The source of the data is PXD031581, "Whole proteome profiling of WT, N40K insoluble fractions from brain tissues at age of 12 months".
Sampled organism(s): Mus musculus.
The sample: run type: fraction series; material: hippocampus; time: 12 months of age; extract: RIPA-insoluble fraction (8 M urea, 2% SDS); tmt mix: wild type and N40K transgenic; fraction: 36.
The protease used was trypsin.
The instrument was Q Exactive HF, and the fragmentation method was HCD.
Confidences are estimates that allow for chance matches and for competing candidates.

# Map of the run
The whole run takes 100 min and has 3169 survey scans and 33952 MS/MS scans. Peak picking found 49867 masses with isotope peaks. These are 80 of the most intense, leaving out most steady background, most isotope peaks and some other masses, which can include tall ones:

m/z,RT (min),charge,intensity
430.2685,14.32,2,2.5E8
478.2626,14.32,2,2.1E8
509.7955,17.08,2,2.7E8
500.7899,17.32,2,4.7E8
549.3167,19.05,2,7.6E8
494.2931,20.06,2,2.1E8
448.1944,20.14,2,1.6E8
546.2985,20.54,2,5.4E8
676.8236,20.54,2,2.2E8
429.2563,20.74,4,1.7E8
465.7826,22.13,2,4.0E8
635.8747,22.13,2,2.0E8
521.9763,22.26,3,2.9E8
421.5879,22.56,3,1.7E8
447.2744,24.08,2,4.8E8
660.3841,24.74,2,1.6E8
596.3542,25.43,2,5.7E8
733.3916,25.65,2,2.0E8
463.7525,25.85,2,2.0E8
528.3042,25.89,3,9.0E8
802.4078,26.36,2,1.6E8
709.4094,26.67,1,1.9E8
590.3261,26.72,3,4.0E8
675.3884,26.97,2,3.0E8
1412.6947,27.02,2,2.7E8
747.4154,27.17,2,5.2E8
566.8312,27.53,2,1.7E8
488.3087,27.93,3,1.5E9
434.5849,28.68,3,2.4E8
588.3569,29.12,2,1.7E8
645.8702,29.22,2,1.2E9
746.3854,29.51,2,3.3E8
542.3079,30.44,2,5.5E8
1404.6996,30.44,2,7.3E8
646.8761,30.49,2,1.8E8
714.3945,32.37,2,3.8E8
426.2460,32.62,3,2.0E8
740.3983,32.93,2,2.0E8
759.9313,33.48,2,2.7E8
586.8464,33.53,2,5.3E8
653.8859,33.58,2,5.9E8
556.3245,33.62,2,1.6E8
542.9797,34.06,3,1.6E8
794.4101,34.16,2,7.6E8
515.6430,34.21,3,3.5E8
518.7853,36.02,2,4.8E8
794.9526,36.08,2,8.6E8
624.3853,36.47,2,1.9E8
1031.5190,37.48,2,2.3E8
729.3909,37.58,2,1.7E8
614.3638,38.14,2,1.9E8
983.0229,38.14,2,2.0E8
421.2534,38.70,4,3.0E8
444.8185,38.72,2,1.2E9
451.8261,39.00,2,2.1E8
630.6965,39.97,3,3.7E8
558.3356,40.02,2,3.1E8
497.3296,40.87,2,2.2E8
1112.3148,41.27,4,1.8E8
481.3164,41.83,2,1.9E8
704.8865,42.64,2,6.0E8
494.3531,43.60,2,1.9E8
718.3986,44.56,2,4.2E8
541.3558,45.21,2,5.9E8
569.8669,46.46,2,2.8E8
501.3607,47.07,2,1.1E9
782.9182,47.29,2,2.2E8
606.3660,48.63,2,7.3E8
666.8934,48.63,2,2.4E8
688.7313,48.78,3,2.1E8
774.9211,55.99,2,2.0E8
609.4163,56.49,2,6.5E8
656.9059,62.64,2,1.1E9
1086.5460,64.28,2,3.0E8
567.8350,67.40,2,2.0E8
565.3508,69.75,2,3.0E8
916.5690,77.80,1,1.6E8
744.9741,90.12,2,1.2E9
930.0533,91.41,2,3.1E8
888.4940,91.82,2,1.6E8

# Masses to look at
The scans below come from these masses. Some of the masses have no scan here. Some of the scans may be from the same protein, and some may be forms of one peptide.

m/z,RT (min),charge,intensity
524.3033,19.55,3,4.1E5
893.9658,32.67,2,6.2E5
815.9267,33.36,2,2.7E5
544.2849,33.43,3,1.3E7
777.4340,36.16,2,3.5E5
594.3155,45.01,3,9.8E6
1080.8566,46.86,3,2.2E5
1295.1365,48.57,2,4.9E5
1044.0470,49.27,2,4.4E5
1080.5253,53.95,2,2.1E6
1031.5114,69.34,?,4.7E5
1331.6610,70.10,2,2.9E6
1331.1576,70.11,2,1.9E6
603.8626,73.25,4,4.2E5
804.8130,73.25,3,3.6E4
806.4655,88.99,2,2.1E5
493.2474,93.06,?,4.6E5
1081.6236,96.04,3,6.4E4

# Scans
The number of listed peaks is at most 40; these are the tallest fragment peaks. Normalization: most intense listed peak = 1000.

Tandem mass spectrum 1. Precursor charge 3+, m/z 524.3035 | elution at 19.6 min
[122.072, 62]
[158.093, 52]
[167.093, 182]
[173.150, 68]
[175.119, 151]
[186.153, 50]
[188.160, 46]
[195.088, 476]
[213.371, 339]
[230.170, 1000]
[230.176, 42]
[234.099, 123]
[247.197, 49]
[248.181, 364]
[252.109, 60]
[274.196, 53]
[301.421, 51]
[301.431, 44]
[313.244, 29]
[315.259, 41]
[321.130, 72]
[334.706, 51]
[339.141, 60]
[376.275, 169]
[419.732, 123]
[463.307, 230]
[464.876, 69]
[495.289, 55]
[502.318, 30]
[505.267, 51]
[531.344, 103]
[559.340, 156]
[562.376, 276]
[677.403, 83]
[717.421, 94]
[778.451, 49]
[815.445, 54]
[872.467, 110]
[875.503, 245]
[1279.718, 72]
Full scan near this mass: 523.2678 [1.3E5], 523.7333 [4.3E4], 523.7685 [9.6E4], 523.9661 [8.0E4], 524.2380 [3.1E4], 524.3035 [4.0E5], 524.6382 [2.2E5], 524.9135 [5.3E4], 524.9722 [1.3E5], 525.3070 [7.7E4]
Putative peptide: HGGSK[TMT6plex]PTDVSK[TMT6plex] [99%]
Fragment ions:
167.093  a2
195.088  b2
230.170  cleaved tag
234.099  b3-H2O
252.109  b3
321.130  b4-H2O
339.141  b4
376.275  y1
463.307  y2
502.318  internal GSK[TMT6plex]
505.267  b8^2
559.340  internal GGSK[TMT6plex]
562.376  y3
677.403  y4
717.421  y10^2
778.451  y5
875.503  y6

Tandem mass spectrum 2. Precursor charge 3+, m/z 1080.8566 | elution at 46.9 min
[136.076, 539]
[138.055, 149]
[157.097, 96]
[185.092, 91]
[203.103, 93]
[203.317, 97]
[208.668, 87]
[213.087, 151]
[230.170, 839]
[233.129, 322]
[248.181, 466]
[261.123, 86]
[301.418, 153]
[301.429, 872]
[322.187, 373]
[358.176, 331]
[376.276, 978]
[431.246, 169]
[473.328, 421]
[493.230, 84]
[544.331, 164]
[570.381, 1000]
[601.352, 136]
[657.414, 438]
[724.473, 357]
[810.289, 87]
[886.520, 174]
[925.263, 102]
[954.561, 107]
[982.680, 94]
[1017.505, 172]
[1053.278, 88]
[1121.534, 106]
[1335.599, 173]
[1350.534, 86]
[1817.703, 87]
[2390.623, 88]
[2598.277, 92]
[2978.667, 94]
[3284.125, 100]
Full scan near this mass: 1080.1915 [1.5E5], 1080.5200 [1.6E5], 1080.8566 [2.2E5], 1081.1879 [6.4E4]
Putative peptide: [TMT6plex]-GGSLGC[Carbamidomethyl]QTETDPDTQSPPYMGATSPPK[TMT6plex] with an M+3 precursor [85%]
Fragment ions:
136.076  Imm-Y
157.097  internal SP-CO
185.092  internal SP
213.087  internal DP
230.170  cleaved tag
233.129  internal PY-CO
261.123  internal PY
358.176  internal PPY
376.276  y1
431.246  b3
473.328  y2
544.331  b4
570.381  y3
601.352  b5
657.414  y4
886.520  y7
1335.599  b11

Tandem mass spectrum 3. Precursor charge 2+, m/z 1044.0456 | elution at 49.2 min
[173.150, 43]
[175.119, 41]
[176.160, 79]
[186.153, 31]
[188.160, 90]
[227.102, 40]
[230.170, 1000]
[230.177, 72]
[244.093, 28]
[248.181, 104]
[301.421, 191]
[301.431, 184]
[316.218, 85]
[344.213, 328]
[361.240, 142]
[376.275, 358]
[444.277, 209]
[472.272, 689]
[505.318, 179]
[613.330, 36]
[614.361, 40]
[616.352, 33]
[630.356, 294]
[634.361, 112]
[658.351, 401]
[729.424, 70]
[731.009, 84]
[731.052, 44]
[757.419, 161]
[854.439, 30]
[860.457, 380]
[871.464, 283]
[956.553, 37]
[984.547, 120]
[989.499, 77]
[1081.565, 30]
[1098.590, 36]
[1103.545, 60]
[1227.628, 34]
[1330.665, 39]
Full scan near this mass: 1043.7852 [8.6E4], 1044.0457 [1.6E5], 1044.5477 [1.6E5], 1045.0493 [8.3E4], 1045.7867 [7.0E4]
Putative peptide: [TMT6plex]-NQWVNLNEPEEEK[TMT6plex] [99%]
Fragment ions:
227.102  internal EP
230.170  cleaved tag
244.093  internal NE
316.218  a1
344.213  b1
376.275  y1
444.277  a2
472.272  b2
505.318  y2
616.352  y3-H2O
630.356  a3
634.361  y3
658.351  b3
729.424  a4
757.419  b4
854.439  b5-NH3
860.457  y5
871.464  b5
956.553  a6
984.547  b6
989.499  y6
1081.565  b7-NH3
1098.590  b7
1103.545  y7
1227.628  b8
1330.665  y9

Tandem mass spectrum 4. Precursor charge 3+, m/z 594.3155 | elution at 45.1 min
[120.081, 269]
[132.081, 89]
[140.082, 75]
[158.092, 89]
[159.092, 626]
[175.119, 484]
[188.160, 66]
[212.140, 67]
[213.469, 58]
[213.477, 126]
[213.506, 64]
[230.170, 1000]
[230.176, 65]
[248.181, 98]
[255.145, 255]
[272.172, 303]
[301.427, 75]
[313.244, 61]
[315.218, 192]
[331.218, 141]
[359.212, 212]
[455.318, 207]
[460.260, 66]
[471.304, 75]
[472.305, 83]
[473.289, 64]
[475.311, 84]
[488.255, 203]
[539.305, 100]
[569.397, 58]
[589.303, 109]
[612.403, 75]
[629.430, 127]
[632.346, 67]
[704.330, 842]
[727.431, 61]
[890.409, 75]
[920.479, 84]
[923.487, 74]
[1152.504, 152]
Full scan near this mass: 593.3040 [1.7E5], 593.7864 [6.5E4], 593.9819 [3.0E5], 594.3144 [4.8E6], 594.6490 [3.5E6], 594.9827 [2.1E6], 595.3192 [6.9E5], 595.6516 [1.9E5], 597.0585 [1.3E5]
Putative peptide: [TMT6plex]-EETDWFDK[TMT6plex]PR [99%]
Fragment ions:
120.081  Imm-F
158.092  y1-NH3
159.092  Imm-W
175.119  y1
230.170  cleaved tag
255.145  y2-NH3
272.172  y2
315.218  y3^2
331.218  a1
359.212  b1
455.318  internal K[TMT6plex]P
460.260  a2
473.289  internal DK[TMT6plex]
488.255  b2
539.305  y6^2
589.303  b3
612.403  y3-NH3
629.430  y3
704.330  b4
727.431  y4-NH3
890.409  b5
1152.504  b7

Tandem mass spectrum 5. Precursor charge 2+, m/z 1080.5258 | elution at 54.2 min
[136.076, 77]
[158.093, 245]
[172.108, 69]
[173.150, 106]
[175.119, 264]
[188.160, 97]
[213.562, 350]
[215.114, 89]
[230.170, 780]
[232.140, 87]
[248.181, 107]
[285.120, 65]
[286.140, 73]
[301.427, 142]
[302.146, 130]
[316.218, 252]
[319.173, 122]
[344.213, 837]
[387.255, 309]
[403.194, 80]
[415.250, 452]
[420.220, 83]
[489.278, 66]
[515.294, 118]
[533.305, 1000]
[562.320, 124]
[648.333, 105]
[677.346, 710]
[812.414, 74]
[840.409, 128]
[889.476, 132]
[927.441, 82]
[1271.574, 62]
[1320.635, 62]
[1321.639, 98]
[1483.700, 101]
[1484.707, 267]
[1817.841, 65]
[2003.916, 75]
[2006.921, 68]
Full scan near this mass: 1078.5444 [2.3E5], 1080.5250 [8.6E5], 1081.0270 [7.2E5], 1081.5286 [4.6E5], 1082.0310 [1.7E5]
Putative peptide: [TMT6plex]-NAFDYSGGTEAAVDLTSGR [99%]
Fragment ions:
136.076  Imm-Y
158.093  y1-NH3
175.119  y1
215.114  y2-NH3
230.170  cleaved tag
232.140  y2
286.140  internal AVD
302.146  y3-NH3
316.218  a1
319.173  y3
344.213  b1
387.255  a2
403.194  y4-NH3
415.250  b2
420.220  y4
515.294  y5-H2O
533.305  y5
562.320  b3
648.333  y6
677.346  b4
812.414  a5
840.409  b5
889.476  y9
927.441  b6
1271.574  b10
1320.635  y14
1321.639  y14+i
1483.700  y15

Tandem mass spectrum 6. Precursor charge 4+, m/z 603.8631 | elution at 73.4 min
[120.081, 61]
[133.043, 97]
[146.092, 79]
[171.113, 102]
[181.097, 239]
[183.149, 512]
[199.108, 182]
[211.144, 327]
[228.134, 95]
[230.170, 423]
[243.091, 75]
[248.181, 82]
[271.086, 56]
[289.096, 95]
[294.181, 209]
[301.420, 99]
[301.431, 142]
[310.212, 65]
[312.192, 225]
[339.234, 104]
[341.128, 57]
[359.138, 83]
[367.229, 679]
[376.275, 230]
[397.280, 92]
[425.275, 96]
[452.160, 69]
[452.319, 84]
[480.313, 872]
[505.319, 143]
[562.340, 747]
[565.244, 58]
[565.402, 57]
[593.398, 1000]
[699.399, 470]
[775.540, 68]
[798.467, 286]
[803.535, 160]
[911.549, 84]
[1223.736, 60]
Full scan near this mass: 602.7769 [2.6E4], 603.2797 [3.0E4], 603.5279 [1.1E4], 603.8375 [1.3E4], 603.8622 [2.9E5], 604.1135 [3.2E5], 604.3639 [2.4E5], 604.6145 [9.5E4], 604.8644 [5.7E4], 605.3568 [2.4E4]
Putative peptide: [TMT6plex]-HLLPLVQC[Carbamidomethyl]PTLIVHGEK[TMT6plex] [99%]
Fragment ions:
133.043  Imm-C(cam)
171.113  internal PT-CO
181.097  internal PT-H2O
183.149  internal LP-CO
199.108  internal PT
211.144  internal LP
228.134  internal VQ
230.170  cleaved tag
289.096  internal QC[Carbamidomethyl]
294.181  internal PTL-H2O
310.212  internal PLV
312.192  internal PTL
339.234  a1
341.128  internal C[Carbamidomethyl]PT-H2O
359.138  internal C[Carbamidomethyl]PT
367.229  b1
376.275  y1
425.275  internal PTLI
452.319  a2
480.313  b2
505.319  y2
562.340  y3
565.402  a3
593.398  b3
699.399  y4
775.540  a5
798.467  y5
803.535  b5
911.549  y6

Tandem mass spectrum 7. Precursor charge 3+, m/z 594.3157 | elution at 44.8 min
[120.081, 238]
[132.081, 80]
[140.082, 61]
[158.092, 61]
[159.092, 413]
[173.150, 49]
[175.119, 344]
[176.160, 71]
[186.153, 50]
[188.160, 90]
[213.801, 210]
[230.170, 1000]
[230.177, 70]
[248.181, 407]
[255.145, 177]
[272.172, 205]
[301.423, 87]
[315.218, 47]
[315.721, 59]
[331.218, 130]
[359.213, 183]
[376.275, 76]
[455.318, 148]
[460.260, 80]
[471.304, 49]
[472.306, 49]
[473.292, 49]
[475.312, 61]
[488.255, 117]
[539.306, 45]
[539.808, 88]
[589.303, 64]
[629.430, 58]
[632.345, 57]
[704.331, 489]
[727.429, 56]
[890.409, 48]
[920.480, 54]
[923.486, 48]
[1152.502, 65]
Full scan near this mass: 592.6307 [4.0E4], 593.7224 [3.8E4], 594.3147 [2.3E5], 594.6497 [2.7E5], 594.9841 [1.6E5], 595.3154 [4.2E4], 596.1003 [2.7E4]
The same precursor as scan 4 and at about the same time. Recurring here: scan 4's b4, b5, b7, y1, y2, y3, y3^2 and y6^2.
Putative peptide: [TMT6plex]-EETDWFDK[TMT6plex]PR [99%]
Fragment ions:
120.081  Imm-F
158.092  y1-NH3
159.092  Imm-W
175.119  y1
230.170  cleaved tag
255.145  y2-NH3
272.172  y2
315.218  y3^2
331.218  a1
359.213  b1
455.318  internal K[TMT6plex]P
460.260  a2
473.292  internal DK[TMT6plex]
488.255  b2
539.306  y6^2
589.303  b3
629.430  y3
704.331  b4
727.429  y4-NH3
890.409  b5
1152.502  b7

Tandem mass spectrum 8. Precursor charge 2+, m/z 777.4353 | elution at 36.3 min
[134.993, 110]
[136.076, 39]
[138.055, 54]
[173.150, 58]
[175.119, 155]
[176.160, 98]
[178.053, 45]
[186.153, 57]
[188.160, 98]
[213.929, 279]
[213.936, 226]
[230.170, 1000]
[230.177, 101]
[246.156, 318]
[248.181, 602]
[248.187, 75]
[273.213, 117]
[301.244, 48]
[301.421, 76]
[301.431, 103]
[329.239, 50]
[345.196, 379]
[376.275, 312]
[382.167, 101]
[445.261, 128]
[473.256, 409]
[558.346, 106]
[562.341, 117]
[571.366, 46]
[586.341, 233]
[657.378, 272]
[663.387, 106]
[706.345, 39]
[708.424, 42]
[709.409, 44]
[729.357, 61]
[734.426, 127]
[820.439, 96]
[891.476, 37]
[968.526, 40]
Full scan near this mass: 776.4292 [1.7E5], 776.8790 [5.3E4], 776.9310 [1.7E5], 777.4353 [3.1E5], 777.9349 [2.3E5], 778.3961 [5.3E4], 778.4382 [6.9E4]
Putative peptide: [TMT6plex]-DQIAYATGEK[TMT6plex] [99%]
Fragment ions:
136.076  Imm-Y
230.170  cleaved tag
345.196  b1
376.275  y1
445.261  a2
473.256  b2
558.346  a3
562.341  y3
586.341  b3
657.378  b4
663.387  y4
734.426  y5
820.439  b5
891.476  b6
968.526  y7

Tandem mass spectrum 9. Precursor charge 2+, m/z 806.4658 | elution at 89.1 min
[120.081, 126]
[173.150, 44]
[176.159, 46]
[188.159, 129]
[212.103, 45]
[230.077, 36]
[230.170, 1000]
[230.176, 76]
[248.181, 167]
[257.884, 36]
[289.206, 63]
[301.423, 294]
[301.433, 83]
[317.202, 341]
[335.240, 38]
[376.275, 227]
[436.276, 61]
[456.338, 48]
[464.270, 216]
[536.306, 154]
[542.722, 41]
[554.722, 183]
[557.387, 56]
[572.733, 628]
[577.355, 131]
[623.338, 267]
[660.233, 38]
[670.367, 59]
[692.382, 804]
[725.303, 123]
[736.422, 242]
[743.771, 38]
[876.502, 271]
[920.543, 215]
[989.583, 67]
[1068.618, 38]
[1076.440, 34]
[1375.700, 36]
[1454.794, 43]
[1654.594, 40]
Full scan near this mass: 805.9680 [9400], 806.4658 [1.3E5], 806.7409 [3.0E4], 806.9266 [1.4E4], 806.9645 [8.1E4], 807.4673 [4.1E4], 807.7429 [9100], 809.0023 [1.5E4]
Putative peptide: [TMT6plex]-SFLDLALSC[Carbamidomethyl]K[TMT6plex] [99%]
Fragment ions:
120.081  Imm-F
230.170  cleaved tag
289.206  a1
317.202  b1
376.275  y1
436.276  a2
464.270  b2
536.306  y2
577.355  b3
623.338  y3
692.382  b4
736.422  y4
876.502  b6
920.543  y6
989.583  b7

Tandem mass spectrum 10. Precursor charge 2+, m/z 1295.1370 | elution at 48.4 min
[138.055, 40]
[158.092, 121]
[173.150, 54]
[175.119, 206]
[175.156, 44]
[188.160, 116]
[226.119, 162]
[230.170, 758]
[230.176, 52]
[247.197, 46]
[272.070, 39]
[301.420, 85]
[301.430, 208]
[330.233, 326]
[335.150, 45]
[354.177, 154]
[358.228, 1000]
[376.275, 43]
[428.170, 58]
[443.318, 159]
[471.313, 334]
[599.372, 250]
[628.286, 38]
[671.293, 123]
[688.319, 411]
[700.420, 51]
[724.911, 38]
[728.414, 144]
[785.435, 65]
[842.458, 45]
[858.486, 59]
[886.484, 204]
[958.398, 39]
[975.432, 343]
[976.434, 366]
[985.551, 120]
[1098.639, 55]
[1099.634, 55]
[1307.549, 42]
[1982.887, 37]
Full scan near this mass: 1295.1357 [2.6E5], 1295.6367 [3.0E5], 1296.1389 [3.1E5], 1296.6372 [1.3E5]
Putative peptide: [TMT6plex]-QIQEGTVLWSQDGTEPQQC[Carbamidomethyl]R [99%]
Fragment ions:
158.092  y1-NH3
175.119  y1
226.119  internal PQ
230.170  cleaved tag
330.233  a1
335.150  y2
354.177  internal PQQ
358.228  b1
443.318  a2
471.313  b2
599.372  b3
671.293  y5-NH3
688.319  y5
700.420  a4
728.414  b4
785.435  b5
858.486  a6
886.484  b6
958.398  y8-NH3
975.432  y8
976.434  y8+i
985.551  b7
1098.639  b8
1099.634  b8+i

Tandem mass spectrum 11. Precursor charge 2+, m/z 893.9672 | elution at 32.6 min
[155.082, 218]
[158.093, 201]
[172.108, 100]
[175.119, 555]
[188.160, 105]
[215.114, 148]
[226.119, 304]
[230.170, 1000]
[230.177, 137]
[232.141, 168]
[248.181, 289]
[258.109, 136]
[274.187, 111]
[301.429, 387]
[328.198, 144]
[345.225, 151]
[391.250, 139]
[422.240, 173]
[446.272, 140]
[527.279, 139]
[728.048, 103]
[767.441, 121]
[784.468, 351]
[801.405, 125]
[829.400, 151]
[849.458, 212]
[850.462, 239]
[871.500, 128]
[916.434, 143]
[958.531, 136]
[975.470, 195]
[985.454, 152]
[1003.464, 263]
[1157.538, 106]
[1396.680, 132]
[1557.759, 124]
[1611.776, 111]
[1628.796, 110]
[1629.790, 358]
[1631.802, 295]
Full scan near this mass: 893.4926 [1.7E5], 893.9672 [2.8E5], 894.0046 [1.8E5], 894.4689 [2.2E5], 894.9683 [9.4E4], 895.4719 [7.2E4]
Putative peptide: [TMT6plex]-GSH[Oxidation]SQSSSPGALTLGR [70%]
Fragment ions:
155.082  internal PG
158.093  y1-NH3
175.119  y1
215.114  y2-NH3
226.119  internal PGA
230.170  cleaved tag
232.141  y2
328.198  y3-NH3
345.225  y3
446.272  y4
527.279  b3
767.441  y8-NH3
784.468  y8
801.405  a6
829.400  b6
871.500  y9
916.434  b7
958.531  y10
975.470  a8
985.454  b8-H2O
1003.464  b8
1157.538  b10
1396.680  y14-NH3

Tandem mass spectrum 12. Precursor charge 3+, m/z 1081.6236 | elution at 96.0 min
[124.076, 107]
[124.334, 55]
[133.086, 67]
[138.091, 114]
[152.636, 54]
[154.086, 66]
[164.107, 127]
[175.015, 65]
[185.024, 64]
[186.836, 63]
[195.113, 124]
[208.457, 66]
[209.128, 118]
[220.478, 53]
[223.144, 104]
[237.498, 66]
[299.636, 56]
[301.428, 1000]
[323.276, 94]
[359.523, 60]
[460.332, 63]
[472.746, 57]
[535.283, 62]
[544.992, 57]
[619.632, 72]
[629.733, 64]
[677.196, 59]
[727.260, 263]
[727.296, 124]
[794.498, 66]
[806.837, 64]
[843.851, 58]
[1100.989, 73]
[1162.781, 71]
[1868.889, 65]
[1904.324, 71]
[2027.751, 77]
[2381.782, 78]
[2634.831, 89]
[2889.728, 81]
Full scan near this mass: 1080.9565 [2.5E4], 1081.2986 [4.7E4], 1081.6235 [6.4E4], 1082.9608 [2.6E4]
Putative peptide: unassigned

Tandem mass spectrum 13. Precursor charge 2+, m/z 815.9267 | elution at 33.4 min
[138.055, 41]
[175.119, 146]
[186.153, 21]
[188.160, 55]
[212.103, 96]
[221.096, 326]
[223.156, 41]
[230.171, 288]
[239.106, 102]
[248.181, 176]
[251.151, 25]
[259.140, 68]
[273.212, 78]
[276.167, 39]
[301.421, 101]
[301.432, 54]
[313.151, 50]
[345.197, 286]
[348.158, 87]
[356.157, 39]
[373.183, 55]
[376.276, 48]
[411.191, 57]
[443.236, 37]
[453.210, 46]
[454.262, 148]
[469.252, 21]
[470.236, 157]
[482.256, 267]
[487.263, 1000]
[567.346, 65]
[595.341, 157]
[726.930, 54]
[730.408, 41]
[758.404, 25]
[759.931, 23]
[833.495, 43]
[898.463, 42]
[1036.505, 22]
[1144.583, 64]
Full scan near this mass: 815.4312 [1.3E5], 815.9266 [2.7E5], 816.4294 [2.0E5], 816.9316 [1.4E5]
Putative peptide: [TMT6plex]-DHLYGTLDPNTR [99%]
Fragment ions:
175.119  y1
212.103  internal PN
223.156  internal HL-CO
230.171  cleaved tag
251.151  internal HL
259.140  y2-NH3
276.167  y2
313.151  internal PNT
345.197  b1
373.183  y3-NH3
454.262  a2
469.252  y4-H2O
470.236  y4-NH3
482.256  b2
487.263  y4
567.346  a3
595.341  b3
730.408  a4
758.404  b4
898.463  b6-H2O
1036.505  y9
1144.583  b8

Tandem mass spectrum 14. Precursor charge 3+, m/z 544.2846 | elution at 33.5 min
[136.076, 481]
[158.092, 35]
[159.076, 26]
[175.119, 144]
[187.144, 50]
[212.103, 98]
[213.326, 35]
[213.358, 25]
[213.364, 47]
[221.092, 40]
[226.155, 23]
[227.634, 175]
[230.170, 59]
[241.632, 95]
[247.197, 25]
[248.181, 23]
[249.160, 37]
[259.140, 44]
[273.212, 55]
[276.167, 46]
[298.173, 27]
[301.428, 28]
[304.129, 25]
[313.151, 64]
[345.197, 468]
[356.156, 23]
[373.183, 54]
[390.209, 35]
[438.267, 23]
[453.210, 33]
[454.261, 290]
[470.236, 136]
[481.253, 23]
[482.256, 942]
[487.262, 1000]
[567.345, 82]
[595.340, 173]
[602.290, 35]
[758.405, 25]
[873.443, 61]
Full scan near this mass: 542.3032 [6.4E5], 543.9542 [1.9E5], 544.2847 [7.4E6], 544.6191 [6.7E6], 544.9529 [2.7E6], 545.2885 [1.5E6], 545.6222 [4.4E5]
The same neutral mass as scan 13, at another charge and at about the same time. Shared peaks include that scan's b1, b2, b3, b4, y1, y2 and y4.
Putative peptide: [TMT6plex]-DHLYGTLDPNTR [99%]
Fragment ions:
136.076  Imm-Y
158.092  y1-NH3
159.076  internal GT
175.119  y1
212.103  internal PN
221.092  internal YG
230.170  cleaved tag
241.632  b2^2
259.140  y2-NH3
276.167  y2
298.173  b3^2
313.151  internal PNT
345.197  b1
373.183  y3-NH3
390.209  y3
454.261  a2
470.236  y4-NH3
482.256  b2
487.262  y4
567.345  a3
595.340  b3
602.290  y5
758.405  b4
873.443  y8

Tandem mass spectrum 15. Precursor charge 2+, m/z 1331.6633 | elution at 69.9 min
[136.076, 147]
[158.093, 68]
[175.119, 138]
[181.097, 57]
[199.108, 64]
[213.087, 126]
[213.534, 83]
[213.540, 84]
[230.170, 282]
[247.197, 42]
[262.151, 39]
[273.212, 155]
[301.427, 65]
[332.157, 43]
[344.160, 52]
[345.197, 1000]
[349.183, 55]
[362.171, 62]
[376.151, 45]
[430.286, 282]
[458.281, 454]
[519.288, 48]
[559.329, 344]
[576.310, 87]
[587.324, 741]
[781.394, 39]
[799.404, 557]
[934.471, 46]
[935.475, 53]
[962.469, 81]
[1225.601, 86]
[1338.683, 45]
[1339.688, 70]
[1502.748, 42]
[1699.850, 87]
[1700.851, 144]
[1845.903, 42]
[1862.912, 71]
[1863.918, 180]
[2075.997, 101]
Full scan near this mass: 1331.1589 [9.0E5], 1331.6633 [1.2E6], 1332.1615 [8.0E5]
Putative peptide: [TMT6plex]-DLEPDYPTYLSSSTSSIGGISSR with an M+1 precursor [99%]
Fragment ions:
136.076  Imm-Y
158.093  y1-NH3
175.119  y1
181.097  internal PT-H2O
199.108  internal PT
213.087  internal PD
230.170  cleaved tag
262.151  y2
332.157  y3-NH3
344.160  internal YPT-H2O
345.197  b1
349.183  y3
362.171  internal YPT
376.151  internal PDY
430.286  a2
458.281  b2
519.288  y5
559.329  a3
576.310  y6
587.324  b3
781.394  b5-H2O
799.404  b5
934.471  a6
935.475  a6+i
962.469  b6
1225.601  y13
1338.683  y14
1339.688  y14+i
1699.850  y17
1700.851  y17+i
1862.912  y18
1863.918  y18+i

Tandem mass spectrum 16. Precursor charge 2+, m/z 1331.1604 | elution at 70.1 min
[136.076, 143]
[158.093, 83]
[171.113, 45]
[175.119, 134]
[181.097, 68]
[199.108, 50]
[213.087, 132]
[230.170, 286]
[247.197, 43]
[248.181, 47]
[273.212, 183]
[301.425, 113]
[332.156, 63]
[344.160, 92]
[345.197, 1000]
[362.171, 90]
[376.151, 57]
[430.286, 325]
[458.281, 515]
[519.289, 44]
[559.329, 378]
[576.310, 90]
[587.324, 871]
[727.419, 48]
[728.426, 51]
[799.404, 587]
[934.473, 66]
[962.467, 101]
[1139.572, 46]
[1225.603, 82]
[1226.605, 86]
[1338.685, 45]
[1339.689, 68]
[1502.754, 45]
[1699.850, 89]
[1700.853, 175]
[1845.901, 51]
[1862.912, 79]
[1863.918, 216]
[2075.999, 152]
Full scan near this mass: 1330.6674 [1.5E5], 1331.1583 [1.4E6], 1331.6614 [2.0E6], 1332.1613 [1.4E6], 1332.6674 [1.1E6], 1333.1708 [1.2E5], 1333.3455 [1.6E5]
Putative peptide: [TMT6plex]-DLEPDYPTYLSSSTSSIGGISSR [90%]
Fragment ions:
136.076  Imm-Y
158.093  y1-NH3
171.113  internal IG
175.119  y1
181.097  internal PT-H2O
199.108  internal PT
213.087  internal PD
230.170  cleaved tag
332.156  y3-NH3
344.160  internal YPT-H2O
345.197  b1
362.171  internal YPT
376.151  internal PDY
430.286  a2
458.281  b2
519.289  y5
559.329  a3
576.310  y6
587.324  b3
799.404  b5
934.473  a6
962.467  b6
1225.603  y13
1226.605  y13+i
1338.685  y14
1339.689  y14+i
1699.850  y17
1700.853  y17+i
1845.901  y18-NH3
1862.912  y18

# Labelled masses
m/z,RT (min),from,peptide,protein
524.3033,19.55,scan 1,HGGSK[TMT6plex]PTDVSK[TMT6plex],Pclo
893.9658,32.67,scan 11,[TMT6plex]-GSH[Oxidation]SQSSSPGALTLGR (uncertain),"Syn1, if the peptide is right"
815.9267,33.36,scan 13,[TMT6plex]-DHLYGTLDPNTR,Dync1h1
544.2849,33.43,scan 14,[TMT6plex]-DHLYGTLDPNTR,Dync1h1
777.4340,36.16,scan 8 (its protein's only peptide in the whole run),[TMT6plex]-DQIAYATGEK[TMT6plex],Cep162 (rests on one peptide)
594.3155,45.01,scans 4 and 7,[TMT6plex]-EETDWFDK[TMT6plex]PR,Pclo (or a close relative)
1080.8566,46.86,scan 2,[TMT6plex]-GGSLGC[Carbamidomethyl]QTETDPDTQSPPYMGATSPPK[TMT6plex] with an M+3 precursor,Pclo
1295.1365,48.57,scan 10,[TMT6plex]-QIQEGTVLWSQDGTEPQQC[Carbamidomethyl]R,Sec16a
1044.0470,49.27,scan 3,[TMT6plex]-NQWVNLNEPEEEK[TMT6plex],Sec16a
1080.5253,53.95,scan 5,[TMT6plex]-NAFDYSGGTEAAVDLTSGR,Pclo
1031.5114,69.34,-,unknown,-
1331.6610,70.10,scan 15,[TMT6plex]-DLEPDYPTYLSSSTSSIGGISSR with an M+1 precursor,Pclo
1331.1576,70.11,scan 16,[TMT6plex]-DLEPDYPTYLSSSTSSIGGISSR,Pclo
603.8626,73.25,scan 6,[TMT6plex]-HLLPLVQC[Carbamidomethyl]PTLIVHGEK[TMT6plex],Bphl
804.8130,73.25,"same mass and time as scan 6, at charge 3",[TMT6plex]-HLLPLVQC[Carbamidomethyl]PTLIVHGEK[TMT6plex],Bphl
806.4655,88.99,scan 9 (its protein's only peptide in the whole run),[TMT6plex]-SFLDLALSC[Carbamidomethyl]K[TMT6plex],Atp8a2 (rests on one peptide)
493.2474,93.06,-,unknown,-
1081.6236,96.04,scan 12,unknown,-

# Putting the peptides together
- Scans 1, 2, 4, 5, 7, 15 and 16: 5 peptides of Protein piccolo (Pclo, Q9QYX7). These scans cover residues 2940-2958, 3491-3517, 4139-4161, 4368-4377 and 4606-4616 of its 5068 residues. 1 of the peptides could also come from a close relative.
- Scans 3 and 10: 2 peptides of Protein transport protein Sec16A (Sec16a, E9QAT4). These scans cover residues 1901-1920 and 2158-2170 of its 2357 residues.